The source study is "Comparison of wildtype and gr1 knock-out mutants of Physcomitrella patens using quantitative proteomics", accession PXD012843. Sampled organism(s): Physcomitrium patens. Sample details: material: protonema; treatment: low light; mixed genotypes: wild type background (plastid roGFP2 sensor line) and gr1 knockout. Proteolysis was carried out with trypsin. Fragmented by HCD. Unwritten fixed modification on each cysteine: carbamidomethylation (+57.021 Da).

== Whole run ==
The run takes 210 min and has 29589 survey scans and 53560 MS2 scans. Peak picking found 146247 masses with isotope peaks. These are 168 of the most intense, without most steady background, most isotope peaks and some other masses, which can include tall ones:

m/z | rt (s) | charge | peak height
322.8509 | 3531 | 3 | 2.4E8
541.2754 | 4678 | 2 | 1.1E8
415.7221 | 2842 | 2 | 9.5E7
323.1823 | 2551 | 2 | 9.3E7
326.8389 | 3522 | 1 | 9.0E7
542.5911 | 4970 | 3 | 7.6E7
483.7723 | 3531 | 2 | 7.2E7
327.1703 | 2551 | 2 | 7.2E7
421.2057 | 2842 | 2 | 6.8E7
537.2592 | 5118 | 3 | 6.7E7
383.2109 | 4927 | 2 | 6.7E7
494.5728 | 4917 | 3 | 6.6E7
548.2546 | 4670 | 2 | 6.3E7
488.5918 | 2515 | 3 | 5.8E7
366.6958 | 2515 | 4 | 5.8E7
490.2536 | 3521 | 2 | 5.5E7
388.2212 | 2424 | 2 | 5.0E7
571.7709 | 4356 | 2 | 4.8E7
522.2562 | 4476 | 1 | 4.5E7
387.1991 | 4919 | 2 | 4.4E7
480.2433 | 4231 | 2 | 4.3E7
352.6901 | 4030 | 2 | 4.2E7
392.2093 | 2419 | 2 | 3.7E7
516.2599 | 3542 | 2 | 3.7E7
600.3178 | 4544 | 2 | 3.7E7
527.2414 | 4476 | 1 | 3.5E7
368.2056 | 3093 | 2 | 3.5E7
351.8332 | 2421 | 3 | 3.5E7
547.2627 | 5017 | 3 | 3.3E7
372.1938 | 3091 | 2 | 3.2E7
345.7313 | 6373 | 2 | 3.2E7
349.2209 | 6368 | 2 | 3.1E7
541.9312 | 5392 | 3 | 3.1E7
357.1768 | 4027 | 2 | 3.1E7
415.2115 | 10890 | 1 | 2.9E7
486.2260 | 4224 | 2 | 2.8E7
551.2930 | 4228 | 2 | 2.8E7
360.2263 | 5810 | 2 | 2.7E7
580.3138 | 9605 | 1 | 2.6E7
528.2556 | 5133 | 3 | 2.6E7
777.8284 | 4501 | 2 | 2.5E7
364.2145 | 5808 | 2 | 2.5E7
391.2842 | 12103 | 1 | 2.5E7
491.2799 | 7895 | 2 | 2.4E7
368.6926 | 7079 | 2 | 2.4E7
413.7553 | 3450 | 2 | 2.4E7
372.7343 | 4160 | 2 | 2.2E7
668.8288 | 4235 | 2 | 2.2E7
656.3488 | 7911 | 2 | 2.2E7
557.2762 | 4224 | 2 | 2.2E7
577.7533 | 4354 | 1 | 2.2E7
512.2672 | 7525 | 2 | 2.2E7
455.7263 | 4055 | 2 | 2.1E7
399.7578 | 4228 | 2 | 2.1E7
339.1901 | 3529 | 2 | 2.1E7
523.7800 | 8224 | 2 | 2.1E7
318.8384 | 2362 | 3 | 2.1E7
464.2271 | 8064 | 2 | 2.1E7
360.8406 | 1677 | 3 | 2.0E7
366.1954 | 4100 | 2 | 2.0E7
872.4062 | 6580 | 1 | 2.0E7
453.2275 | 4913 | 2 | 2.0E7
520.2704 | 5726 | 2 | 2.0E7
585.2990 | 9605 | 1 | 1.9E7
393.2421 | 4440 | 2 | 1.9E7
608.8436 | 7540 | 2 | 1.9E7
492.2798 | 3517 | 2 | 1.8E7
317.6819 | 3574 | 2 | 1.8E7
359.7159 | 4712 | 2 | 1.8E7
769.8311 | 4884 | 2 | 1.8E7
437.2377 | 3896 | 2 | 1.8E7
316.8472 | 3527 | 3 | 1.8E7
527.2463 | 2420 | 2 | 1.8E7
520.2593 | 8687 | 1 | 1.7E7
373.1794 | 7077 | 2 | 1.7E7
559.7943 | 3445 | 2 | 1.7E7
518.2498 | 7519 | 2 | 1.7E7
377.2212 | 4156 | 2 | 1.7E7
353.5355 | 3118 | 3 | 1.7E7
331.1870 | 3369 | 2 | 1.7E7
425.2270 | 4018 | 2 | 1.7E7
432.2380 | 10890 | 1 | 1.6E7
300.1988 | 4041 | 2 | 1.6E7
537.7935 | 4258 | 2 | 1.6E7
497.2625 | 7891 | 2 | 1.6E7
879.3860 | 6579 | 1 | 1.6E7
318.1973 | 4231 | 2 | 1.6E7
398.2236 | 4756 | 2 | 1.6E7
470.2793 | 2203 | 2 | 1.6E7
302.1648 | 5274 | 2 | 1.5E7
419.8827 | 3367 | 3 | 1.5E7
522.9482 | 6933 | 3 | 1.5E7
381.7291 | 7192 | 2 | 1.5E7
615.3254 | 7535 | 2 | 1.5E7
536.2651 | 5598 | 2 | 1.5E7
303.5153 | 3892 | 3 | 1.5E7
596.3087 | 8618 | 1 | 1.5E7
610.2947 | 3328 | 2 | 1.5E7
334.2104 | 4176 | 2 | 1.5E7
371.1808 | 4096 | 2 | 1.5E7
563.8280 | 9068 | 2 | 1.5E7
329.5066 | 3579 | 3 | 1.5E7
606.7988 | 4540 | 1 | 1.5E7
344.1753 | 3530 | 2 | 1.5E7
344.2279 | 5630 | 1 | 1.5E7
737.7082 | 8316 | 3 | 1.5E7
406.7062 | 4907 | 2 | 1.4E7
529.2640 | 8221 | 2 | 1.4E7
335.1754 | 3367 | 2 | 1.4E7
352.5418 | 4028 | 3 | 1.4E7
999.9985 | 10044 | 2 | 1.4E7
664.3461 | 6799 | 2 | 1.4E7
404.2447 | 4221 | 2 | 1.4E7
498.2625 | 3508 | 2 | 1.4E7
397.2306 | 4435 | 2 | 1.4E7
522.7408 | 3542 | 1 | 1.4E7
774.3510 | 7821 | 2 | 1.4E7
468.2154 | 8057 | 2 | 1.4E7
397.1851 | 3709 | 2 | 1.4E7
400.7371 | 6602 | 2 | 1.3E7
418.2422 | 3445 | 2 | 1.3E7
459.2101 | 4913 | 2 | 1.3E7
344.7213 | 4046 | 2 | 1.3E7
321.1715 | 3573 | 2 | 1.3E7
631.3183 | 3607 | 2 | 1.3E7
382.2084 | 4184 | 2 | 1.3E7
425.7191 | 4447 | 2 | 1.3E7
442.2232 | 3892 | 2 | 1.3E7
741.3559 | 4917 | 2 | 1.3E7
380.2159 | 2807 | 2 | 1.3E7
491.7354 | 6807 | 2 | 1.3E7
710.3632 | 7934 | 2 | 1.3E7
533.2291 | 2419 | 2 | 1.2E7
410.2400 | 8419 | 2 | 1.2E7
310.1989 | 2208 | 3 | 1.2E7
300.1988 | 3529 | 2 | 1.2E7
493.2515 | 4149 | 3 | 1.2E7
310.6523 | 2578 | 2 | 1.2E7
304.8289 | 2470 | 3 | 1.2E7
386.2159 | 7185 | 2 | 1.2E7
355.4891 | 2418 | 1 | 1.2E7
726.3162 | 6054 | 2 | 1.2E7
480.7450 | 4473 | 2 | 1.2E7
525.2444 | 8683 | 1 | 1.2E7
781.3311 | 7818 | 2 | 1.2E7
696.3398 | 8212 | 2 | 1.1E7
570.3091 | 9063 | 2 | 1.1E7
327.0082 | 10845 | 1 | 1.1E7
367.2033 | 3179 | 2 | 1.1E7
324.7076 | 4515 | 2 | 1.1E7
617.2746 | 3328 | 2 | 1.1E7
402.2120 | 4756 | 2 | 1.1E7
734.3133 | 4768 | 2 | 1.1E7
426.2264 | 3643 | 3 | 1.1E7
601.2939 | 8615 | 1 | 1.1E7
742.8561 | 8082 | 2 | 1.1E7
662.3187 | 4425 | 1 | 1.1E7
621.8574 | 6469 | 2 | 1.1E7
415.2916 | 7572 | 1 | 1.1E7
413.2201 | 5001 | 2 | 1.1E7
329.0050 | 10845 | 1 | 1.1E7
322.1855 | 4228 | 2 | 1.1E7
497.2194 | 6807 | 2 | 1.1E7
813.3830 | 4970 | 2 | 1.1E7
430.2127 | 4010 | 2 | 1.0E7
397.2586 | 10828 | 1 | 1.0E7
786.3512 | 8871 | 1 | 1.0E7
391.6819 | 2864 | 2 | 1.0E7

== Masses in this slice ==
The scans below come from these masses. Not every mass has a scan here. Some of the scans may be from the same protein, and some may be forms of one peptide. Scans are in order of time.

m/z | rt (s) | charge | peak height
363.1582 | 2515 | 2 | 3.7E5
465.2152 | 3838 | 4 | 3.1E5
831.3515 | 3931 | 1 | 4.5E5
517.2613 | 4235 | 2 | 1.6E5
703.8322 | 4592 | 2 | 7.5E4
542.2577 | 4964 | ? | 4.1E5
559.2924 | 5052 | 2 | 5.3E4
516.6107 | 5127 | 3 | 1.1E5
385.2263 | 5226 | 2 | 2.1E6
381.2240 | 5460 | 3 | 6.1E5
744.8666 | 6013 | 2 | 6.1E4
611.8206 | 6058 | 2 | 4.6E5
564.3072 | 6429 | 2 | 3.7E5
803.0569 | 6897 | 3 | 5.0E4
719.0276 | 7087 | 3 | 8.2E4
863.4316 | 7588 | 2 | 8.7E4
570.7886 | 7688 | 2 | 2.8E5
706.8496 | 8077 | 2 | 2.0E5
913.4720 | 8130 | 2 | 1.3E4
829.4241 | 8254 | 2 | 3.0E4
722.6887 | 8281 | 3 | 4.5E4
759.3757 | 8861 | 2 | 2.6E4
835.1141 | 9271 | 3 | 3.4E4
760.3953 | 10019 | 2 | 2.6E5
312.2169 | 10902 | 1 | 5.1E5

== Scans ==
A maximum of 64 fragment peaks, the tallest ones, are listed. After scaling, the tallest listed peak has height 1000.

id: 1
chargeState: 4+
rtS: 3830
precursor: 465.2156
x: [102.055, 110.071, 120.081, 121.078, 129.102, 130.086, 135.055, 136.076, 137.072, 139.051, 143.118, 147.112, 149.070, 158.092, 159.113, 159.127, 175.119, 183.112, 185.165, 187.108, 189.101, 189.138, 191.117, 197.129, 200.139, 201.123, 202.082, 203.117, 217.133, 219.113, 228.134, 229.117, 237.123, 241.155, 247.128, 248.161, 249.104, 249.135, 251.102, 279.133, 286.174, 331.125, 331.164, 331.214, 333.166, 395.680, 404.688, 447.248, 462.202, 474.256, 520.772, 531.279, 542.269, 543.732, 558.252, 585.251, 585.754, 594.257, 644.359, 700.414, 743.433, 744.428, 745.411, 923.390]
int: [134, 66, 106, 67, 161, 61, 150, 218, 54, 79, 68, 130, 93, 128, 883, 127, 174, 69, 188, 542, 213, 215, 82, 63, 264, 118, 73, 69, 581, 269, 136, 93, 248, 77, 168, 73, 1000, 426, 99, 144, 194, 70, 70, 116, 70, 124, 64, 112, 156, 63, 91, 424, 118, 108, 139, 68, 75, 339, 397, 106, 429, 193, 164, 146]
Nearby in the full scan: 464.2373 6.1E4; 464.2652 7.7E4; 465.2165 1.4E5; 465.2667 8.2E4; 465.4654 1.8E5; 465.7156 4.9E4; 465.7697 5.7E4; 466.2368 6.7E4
Proposed peptide: NISNEITYDEHTHER (high)
Fragment matches:
102.06,imm(E)
110.07,imm(H)
136.08,imm(Y)
158.09,y1-NH3
175.12,y1
200.14,a2
228.13,b2
331.13,SNE internal
331.16,y5-H2O²⁺
395.68,y6-H2O²⁺
404.69,y6²⁺
462.20,y7²⁺
542.27,y4
543.73,y8²⁺
558.25,b5
585.25,y9-H2O²⁺
585.75,y9-H2O²⁺ isotope
594.26,y9²⁺
923.39,y7

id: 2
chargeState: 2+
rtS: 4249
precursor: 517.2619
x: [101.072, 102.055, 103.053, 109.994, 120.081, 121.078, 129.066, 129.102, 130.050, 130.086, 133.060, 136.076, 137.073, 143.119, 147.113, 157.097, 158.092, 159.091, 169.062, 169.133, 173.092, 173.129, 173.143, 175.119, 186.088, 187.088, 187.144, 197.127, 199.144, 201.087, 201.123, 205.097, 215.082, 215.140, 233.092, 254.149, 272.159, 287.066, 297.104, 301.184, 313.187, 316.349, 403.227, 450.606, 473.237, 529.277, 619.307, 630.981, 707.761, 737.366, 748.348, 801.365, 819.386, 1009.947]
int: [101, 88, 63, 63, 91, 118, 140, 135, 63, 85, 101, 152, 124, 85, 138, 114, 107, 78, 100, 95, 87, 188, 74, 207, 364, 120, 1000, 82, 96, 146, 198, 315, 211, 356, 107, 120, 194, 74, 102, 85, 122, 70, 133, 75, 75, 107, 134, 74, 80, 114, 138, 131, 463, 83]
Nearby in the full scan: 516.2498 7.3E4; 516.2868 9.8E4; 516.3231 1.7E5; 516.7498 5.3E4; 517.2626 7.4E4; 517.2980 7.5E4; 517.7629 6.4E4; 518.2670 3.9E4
Proposed peptide: TLAETDLDR (high)
Fragment matches:
102.06,imm(E)
158.09,y1-NH3
175.12,y1
187.14,a2
197.13,b2-H2O
215.14,b2
403.23,y3
619.31,y5
748.35,y6
801.37,y7-H2O
819.39,y7

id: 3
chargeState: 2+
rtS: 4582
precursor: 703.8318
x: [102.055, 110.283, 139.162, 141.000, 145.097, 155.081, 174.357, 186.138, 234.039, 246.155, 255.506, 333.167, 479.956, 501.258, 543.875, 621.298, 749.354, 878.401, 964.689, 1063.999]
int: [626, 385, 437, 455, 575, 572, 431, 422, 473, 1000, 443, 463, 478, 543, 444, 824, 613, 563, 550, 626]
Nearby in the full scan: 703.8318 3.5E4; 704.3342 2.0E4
Proposed peptide: ATEGGLEQPYDAR (fairly high)
Fragment matches:
102.06,imm(E)
145.10,a2
155.08,b2-H2O
246.16,y2
621.30,y5
749.35,y6
878.40,y7

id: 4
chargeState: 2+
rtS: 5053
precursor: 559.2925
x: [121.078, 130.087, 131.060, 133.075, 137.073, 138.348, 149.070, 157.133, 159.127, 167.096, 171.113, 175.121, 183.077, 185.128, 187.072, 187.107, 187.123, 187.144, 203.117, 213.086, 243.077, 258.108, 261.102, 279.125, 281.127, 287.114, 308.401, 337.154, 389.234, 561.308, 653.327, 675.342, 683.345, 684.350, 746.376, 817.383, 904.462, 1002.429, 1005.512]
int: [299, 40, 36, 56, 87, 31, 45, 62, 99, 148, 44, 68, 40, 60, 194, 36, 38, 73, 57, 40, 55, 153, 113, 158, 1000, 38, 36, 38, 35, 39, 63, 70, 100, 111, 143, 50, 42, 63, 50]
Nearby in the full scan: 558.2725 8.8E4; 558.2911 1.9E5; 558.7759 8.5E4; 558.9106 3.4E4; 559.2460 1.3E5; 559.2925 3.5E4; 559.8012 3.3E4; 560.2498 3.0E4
Proposed peptide: DAALANDTLGR selected as M+1 (fairly high)
Fragment matches:
175.12,y1
187.07,b2
258.11,b3
561.31,y5
675.34,y6
746.38,y7

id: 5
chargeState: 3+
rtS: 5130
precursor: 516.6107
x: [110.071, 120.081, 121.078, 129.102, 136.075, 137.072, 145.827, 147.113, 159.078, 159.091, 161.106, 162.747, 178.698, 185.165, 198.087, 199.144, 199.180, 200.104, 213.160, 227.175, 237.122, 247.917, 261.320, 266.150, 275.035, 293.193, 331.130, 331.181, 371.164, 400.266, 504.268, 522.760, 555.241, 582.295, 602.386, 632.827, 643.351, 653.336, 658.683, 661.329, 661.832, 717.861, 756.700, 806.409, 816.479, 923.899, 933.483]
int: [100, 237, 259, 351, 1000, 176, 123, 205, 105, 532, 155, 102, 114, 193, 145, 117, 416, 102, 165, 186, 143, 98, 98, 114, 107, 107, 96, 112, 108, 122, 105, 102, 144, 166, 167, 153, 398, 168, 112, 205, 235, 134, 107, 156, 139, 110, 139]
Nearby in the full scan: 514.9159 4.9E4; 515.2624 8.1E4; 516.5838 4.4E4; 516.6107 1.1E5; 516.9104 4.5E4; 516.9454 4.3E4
Proposed peptide: LLGTTEDVKSEVEK (high)
Fragment matches:
129.10,y1-H2O
147.11,y1
199.18,a2
227.18,b2
504.27,y4
522.76,y9-H2O²⁺
582.30,y10²⁺
632.83,y11²⁺
661.33,y12²⁺
661.83,y12²⁺ isotope
717.86,y13²⁺
933.48,y8

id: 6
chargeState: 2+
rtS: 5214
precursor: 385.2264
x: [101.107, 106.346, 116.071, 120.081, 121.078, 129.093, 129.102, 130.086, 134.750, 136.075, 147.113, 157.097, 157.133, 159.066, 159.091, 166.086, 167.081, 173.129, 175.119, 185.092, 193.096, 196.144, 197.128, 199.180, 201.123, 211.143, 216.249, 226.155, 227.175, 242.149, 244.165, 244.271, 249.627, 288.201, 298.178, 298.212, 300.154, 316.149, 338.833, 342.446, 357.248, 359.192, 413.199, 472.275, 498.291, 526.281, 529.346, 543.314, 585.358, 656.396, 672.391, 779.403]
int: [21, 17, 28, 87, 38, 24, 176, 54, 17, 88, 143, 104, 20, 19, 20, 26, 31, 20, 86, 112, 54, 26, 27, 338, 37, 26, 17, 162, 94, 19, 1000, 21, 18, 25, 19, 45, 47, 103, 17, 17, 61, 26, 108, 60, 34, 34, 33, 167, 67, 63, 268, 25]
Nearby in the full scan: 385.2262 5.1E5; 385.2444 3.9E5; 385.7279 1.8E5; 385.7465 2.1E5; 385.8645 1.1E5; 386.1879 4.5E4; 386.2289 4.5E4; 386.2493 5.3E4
Proposed peptide: PSLDLPK (fairly high)
Fragment matches:
101.11,imm(K)
129.10,y1-H2O
130.09,y1-NH3
147.11,y1
157.10,a2
167.08,b2-H2O
173.13,SL-CO internal
185.09,b2
201.12,SL internal
211.14,LP internal
226.16,y2-H2O
244.17,y2
298.18,b3
316.15,SLD internal
357.25,y3
413.20,b4
472.28,y4
498.29,a5
526.28,b5
585.36,y5
672.39,y6

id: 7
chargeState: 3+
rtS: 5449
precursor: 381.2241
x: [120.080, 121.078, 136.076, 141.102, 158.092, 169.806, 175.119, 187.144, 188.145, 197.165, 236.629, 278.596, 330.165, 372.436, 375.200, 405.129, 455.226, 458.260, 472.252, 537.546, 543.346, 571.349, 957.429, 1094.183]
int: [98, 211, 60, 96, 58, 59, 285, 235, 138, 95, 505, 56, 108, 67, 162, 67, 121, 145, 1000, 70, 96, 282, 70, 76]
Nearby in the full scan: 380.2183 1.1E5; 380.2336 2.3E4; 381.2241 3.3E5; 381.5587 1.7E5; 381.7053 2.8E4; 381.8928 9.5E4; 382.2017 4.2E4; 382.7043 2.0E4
Proposed peptide: KLTDLVPAER (high)
Fragment matches:
158.09,y1-NH3
175.12,y1
236.63,y4²⁺
330.17,LTD internal
375.20,y3
455.23,y4-NH3
458.26,b4
472.25,y4
571.35,b5

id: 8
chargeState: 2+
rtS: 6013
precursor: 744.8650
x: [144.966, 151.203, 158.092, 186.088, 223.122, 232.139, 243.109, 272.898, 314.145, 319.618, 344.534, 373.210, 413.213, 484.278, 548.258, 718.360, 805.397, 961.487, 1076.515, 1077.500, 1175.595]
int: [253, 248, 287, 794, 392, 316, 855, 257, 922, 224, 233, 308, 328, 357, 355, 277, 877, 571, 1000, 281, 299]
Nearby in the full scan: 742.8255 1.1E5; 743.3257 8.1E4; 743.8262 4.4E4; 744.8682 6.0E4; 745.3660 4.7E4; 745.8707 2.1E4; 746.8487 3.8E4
Proposed peptide: NAGAVDGVSGIGGVCR (high)
Fragment matches:
158.09,a2
186.09,b2
243.11,b3
314.15,b4
413.21,b5
548.26,y5
718.36,y7
805.40,y8
961.49,y10
1076.52,y11

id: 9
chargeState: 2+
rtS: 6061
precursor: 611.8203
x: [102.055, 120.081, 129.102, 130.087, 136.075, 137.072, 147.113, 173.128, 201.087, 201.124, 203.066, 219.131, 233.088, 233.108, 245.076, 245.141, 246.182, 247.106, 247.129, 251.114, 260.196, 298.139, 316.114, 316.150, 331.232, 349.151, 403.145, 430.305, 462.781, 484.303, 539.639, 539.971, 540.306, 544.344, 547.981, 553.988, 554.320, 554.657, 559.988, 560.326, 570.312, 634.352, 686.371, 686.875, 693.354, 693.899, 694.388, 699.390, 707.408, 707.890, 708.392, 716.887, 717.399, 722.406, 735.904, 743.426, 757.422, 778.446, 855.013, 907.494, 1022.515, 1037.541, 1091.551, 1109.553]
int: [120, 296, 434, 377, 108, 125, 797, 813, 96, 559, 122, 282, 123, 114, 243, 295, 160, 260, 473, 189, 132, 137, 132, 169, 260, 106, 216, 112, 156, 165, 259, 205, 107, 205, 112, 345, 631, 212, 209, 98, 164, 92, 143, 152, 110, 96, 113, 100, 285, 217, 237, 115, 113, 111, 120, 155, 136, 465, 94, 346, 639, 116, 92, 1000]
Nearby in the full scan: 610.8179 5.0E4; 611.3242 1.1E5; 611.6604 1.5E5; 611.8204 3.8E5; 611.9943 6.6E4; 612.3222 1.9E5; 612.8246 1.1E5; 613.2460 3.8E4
Proposed peptide: ISDEAYNVALK (high)
Fragment matches:
102.06,imm(E)
129.10,y1-H2O
130.09,y1-NH3
136.08,imm(Y)
147.11,y1
173.13,a2
201.09,EA internal
201.12,b2
203.07,SD internal
245.08,DE internal
260.20,y2
298.14,b3-H2O
316.11,DEA internal
316.15,b3
331.23,y3
349.15,AYN internal
403.15,SDEA internal
430.31,y4
544.34,y5
707.41,y6
778.45,y7
907.49,y8
1022.52,y9
1091.55,y10-H2O
1109.55,y10

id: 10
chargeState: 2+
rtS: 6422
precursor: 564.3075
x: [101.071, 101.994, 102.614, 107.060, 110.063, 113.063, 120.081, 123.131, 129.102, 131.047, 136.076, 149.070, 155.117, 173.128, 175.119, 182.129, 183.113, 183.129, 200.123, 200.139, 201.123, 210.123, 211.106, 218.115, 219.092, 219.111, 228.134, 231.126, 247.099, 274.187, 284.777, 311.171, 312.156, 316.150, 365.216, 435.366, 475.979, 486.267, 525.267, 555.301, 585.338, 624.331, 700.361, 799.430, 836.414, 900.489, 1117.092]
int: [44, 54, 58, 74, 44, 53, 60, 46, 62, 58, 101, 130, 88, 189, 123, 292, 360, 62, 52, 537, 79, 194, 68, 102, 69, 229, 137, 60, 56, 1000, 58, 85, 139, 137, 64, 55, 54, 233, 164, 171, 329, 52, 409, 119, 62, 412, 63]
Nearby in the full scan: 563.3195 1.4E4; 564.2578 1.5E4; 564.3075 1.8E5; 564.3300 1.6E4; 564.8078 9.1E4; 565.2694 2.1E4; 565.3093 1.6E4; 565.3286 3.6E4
Proposed peptide: QVTVDVPDVR (high)
Fragment matches:
101.07,a1
173.13,VT-CO internal
175.12,y1
183.11,VT-H2O internal
200.14,a2
201.12,VT internal
210.12,b2-H2O
211.11,b2-NH3
228.13,b2
274.19,y2
311.17,b3-H2O
312.16,b3-NH3
316.15,TVD internal
486.27,y4
525.27,b5-H2O
555.30,parent-H2O²⁺
585.34,y5
624.33,b6-H2O
700.36,y6
799.43,y7
836.41,b8-H2O
900.49,y8

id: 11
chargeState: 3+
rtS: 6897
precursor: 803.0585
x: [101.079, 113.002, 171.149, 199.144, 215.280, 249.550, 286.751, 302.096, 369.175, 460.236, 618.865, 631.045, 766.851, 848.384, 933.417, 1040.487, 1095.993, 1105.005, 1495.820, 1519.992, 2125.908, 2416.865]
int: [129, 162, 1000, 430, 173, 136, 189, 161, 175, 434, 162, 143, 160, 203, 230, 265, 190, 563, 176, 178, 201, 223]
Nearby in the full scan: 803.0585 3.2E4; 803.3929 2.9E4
Proposed peptide: VVEGDLVYDKDLQGTDEAPESK (fairly high)
Fragment matches:
171.15,a2
199.14,b2
302.10,EGD internal
460.24,y4
766.85,y14²⁺
848.38,y15²⁺
933.42,y9
1040.49,y19²⁺
1095.99,y20-H2O²⁺
1105.01,y20²⁺

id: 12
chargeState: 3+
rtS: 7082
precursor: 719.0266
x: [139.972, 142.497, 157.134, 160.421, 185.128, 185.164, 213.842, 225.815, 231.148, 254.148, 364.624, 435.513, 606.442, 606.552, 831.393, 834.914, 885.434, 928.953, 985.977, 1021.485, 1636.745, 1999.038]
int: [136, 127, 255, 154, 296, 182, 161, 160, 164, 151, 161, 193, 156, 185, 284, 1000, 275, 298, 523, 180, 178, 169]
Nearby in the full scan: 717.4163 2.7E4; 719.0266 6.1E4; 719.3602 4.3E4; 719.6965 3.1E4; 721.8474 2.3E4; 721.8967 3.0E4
Proposed peptide: LANSTPLNELRDPEEDSVR (fairly high)
Fragment matches:
157.13,a2
185.13,b2
831.39,y7
834.91,y14²⁺
885.43,y15²⁺
928.95,y16²⁺
985.98,y17²⁺
1021.49,y18²⁺

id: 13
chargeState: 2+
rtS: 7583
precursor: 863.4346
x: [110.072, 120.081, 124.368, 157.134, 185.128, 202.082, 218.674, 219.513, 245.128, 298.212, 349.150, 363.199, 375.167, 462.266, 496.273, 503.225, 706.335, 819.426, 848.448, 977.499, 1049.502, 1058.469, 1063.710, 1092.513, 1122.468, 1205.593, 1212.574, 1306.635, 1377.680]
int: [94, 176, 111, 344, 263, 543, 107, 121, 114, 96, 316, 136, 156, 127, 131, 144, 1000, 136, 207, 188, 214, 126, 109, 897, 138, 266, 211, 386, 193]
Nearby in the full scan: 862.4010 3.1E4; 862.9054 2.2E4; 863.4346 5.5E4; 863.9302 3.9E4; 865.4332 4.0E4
Proposed peptide: AILSEYTEIPSSNSSK (fairly high)
Fragment matches:
157.13,a2
185.13,b2
298.21,b3
496.27,b5-H2O
706.34,y7
819.43,y8
1049.50,y10
1212.57,y11

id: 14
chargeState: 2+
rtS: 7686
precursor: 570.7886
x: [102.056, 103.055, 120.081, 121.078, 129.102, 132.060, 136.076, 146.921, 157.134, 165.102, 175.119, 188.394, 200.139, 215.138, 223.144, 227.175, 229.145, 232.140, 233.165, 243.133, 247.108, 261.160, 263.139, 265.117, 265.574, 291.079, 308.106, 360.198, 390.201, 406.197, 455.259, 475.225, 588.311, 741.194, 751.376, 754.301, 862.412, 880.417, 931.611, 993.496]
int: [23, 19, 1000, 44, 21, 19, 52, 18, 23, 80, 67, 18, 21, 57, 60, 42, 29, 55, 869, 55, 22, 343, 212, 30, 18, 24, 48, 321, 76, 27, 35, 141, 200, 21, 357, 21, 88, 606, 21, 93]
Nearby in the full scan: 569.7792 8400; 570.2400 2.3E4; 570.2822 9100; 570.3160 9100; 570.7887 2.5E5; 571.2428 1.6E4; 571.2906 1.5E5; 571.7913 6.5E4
Proposed peptide: FLEYLDQGR (high)
Fragment matches:
102.06,imm(E)
120.08,imm(F)
136.08,imm(Y)
175.12,y1
215.14,LE-CO internal
232.14,y2
233.17,a2
243.13,LE internal
261.16,b2
360.20,y3
390.20,b3
406.20,LEY internal
475.23,y4
588.31,y5
751.38,y6
862.41,y7-H2O
880.42,y7
993.50,y8

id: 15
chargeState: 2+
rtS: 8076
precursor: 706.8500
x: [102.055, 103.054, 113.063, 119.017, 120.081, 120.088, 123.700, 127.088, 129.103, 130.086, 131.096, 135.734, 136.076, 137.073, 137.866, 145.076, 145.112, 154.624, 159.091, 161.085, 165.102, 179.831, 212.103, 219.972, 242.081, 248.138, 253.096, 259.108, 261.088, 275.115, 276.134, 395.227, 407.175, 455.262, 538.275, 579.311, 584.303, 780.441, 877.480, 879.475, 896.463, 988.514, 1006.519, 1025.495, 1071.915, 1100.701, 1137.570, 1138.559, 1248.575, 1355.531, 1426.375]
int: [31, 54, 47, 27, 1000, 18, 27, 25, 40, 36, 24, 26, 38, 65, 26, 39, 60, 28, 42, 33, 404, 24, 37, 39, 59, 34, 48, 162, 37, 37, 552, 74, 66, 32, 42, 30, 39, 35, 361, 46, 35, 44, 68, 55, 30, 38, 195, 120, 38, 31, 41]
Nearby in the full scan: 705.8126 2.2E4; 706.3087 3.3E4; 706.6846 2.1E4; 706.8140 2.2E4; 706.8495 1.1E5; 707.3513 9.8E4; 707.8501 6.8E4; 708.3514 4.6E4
Proposed peptide: FQMEPNTGITFK (fairly high)
Fragment matches:
102.06,imm(E)
120.08,imm(F)
129.10,y1-H2O
130.09,y1-NH3
212.10,PN internal
248.14,a2
259.11,b2-NH3
261.09,ME internal
276.13,b2
395.23,y3
407.18,b3
584.30,PNTGIT internal
877.48,y8
988.51,y9-H2O
1006.52,y9
1137.57,y10
1248.58,b11-H2O

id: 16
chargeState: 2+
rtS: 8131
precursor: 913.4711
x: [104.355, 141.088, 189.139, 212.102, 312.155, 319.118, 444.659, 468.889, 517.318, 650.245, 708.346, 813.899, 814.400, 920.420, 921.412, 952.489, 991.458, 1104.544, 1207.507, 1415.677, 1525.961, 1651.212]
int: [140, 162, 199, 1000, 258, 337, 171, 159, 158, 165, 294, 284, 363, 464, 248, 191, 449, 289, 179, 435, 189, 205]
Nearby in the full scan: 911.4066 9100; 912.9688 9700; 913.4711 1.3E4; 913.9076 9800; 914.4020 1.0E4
Proposed peptide: VVPNPDVLAGESIQCAR selected as M+1 (fairly high)
Fragment matches:
312.16,PDV internal
708.35,y13²⁺
813.90,y15²⁺
814.40,y15²⁺ isotope
920.42,y8
991.46,y9
1104.54,y10
1415.68,y13

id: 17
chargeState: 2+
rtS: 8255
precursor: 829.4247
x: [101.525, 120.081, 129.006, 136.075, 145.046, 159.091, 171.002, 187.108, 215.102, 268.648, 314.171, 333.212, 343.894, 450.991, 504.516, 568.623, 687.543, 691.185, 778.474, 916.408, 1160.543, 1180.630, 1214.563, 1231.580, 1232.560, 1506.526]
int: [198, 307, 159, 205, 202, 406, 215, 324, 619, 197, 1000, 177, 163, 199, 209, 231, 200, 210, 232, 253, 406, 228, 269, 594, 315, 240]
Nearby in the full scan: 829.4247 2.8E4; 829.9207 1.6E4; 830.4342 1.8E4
Proposed peptide: DVVIANTDNVLEAER (fairly high)
Fragment matches:
187.11,a2
215.10,b2
314.17,b3
1160.54,y10
1214.56,y11-NH3
1231.58,y11

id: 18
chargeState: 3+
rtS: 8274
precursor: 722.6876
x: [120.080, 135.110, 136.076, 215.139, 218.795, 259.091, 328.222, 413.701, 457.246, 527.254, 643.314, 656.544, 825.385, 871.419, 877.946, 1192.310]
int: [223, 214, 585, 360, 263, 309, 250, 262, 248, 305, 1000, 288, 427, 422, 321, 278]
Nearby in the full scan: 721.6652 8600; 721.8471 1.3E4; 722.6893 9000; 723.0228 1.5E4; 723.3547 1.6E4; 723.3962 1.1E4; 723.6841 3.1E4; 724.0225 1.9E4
Proposed peptide: HPGADALYVEEIDIGEANPR (fairly high)
Fragment matches:
136.08,imm(Y)
259.09,EE internal
457.25,y4
527.25,b10²⁺
643.31,y6
825.39,b8
871.42,y8

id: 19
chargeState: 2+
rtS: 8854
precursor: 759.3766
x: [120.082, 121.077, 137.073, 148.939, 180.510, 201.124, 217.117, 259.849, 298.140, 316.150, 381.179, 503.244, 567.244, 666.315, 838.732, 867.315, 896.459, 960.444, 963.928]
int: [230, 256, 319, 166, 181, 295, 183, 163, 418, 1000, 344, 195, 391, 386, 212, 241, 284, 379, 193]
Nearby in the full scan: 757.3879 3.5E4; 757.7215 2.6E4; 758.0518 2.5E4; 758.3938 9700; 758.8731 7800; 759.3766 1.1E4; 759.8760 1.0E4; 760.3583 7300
Proposed peptide: LSDLQFFVGESM(+15.99)K selected as M+1 (high)
Fragment matches:
120.08,imm(F)
201.12,b2
298.14,b3-H2O
316.15,b3
381.18,y3
503.24,y5-CH4SO
567.24,y5
666.32,y6
960.44,y8

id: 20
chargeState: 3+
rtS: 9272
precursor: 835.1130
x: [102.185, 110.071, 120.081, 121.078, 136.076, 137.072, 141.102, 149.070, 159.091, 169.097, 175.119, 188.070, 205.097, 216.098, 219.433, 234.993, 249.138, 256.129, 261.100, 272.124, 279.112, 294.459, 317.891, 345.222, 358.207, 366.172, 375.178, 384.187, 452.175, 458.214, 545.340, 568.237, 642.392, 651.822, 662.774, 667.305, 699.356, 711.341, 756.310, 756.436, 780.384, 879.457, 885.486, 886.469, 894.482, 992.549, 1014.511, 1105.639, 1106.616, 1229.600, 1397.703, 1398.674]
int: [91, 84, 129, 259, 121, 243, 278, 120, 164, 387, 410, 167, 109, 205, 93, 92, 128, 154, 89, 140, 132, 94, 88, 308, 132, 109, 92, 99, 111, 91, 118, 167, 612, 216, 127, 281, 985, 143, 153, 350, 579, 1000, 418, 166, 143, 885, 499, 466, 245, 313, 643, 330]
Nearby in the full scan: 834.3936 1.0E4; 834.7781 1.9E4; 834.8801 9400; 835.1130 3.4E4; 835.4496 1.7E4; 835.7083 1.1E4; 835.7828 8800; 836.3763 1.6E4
Proposed peptide: SEVHDVLVLLPASQEENPSLAVR selected as M+1 (high)
Fragment matches:
110.07,imm(H)
141.10,PA-CO internal
169.10,PA internal
175.12,y1
216.10,SQ internal
256.13,PAS internal
345.22,y3
384.19,PASQ internal
545.34,y5
568.24,b5
642.39,y6
667.31,b6
699.36,y13²⁺
756.44,y7
780.38,b7
879.46,b8
885.49,y8
992.55,b9
1014.51,y9
1105.64,b10
1229.60,y11
1397.70,y13

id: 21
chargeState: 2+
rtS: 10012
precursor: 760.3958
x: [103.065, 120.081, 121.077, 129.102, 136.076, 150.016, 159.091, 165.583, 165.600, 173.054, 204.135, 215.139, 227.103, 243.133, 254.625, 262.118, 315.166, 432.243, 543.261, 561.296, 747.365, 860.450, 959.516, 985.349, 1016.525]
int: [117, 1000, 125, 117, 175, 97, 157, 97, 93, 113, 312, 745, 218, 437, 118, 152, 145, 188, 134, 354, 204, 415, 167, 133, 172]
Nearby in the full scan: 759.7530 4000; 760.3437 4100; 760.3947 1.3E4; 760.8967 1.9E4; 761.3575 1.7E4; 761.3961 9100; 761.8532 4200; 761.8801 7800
Proposed peptide: ELFNGVLWEVEGK (high)
Fragment matches:
120.08,imm(F)
129.10,y1-H2O
159.09,imm(W)
204.14,y2
215.14,a2
243.13,b2
262.12,FN internal
315.17,y3-H2O
432.24,y4
543.26,b5-H2O
561.30,y5
747.37,y6
860.45,y7
959.52,b8
1016.53,y9

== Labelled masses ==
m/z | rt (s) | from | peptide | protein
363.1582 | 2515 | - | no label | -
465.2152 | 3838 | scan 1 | NISNEITYDEHTHER | Cytochrome b-c1 complex subunit Rieske, mitochondrial (A0A2K1IIJ4)
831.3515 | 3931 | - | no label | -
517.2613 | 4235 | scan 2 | TLAETDLDR | TRUD domain-containing protein (A0A2K1J0E2)
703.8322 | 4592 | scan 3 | ATEGGLEQPYDAR | TRUD domain-containing protein (A0A2K1J0E2)
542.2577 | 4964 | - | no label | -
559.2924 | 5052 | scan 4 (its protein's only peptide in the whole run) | DAALANDTLGR selected as M+1 | RNA helicase (A9RTW1) (rests on one peptide)
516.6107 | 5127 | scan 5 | LLGTTEDVKSEVEK | tRNA-binding domain-containing protein (A9SCW0)
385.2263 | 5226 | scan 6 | PSLDLPK | -
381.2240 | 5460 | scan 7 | KLTDLVPAER | TCTP domain-containing protein (A9RWX8)
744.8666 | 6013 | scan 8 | NAGAVDGVSGIGGVCR | tRNA-binding domain-containing protein (A9SCW0)
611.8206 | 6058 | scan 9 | ISDEAYNVALK | AAA+ ATPase domain-containing protein (A0A2K1IJD0)
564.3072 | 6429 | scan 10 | QVTVDVPDVR | AAA+ ATPase domain-containing protein (A0A2K1IJD0)
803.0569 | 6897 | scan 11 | VVEGDLVYDKDLQGTDEAPESK | TRUD domain-containing protein (A0A2K1J0E2)
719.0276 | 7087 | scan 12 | LANSTPLNELRDPEEDSVR | a variant or close relative of Cytochrome b-c1 complex subunit Rieske, mitochondrial (A0A2K1IIJ4)
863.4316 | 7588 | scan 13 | AILSEYTEIPSSNSSK | AAA+ ATPase domain-containing protein (A0A2K1IJD0)
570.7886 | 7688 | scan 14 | FLEYLDQGR | AAA+ ATPase domain-containing protein (A0A2K1IJD0)
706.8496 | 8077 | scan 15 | FQMEPNTGITFK | AAA+ ATPase domain-containing protein (A0A2K1IJD0)
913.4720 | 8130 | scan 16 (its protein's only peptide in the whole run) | VVPNPDVLAGESIQCAR selected as M+1 | Choline transporter-like protein (A9TQR9) (rests on one peptide)
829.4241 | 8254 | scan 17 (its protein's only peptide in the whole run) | DVVIANTDNVLEAER | a variant or close relative of Glucose-1-phosphate adenylyltransferase (A0A2K1LAG2) (rests on one peptide)
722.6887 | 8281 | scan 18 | HPGADALYVEEIDIGEANPR | tRNA-binding domain-containing protein (A9SCW0)
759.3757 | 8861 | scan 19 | LSDLQFFVGESM(+15.99)K selected as M+1 | TCTP domain-containing protein (A9RWX8)
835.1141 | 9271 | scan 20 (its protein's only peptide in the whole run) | SEVHDVLVLLPASQEENPSLAVR selected as M+1 | Choline transporter-like protein (A9TQR9) (rests on one peptide)
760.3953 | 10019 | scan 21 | ELFNGVLWEVEGK | TCTP domain-containing protein (A9RWX8)
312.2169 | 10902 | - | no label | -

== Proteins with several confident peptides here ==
- Scans 1 and 12: 2 peptides of Cytochrome b-c1 complex subunit Rieske, mitochondrial (LOC112276141, A0A2K1IIJ4) or of its close relatives.
- Scans 2, 3 and 11: 3 peptides of TRUD domain-containing protein (LOC112295584, A0A2K1J0E2). These scans cover residues 276-288, 542-563 and 688-696 of its 764 residues.
- Scans 5, 8 and 18: 3 peptides of tRNA-binding domain-containing protein (LOC112292310, A9SCW0). These scans cover residues 24-39, 50-63 and 223-242 of its 367 residues.
- Scans 7, 19 and 21: 3 peptides of TCTP domain-containing protein (LOC112295590, A9RWX8). These scans cover residues 22-34, 99-108 and 127-139 of its 170 residues.
- Scans 9, 10, 13, 14 and 15: 5 peptides of AAA+ ATPase domain-containing protein (LOC112275748, A0A2K1IJD0). These scans cover residues 105-113, 223-234, 398-407, 633-643 and 672-687 of its 696 residues.
- Scans 16 and 20: 2 peptides of Choline transporter-like protein (LOC112292573, A9TQR9). These scans cover residues 295-311 and 554-576 of its 579 residues.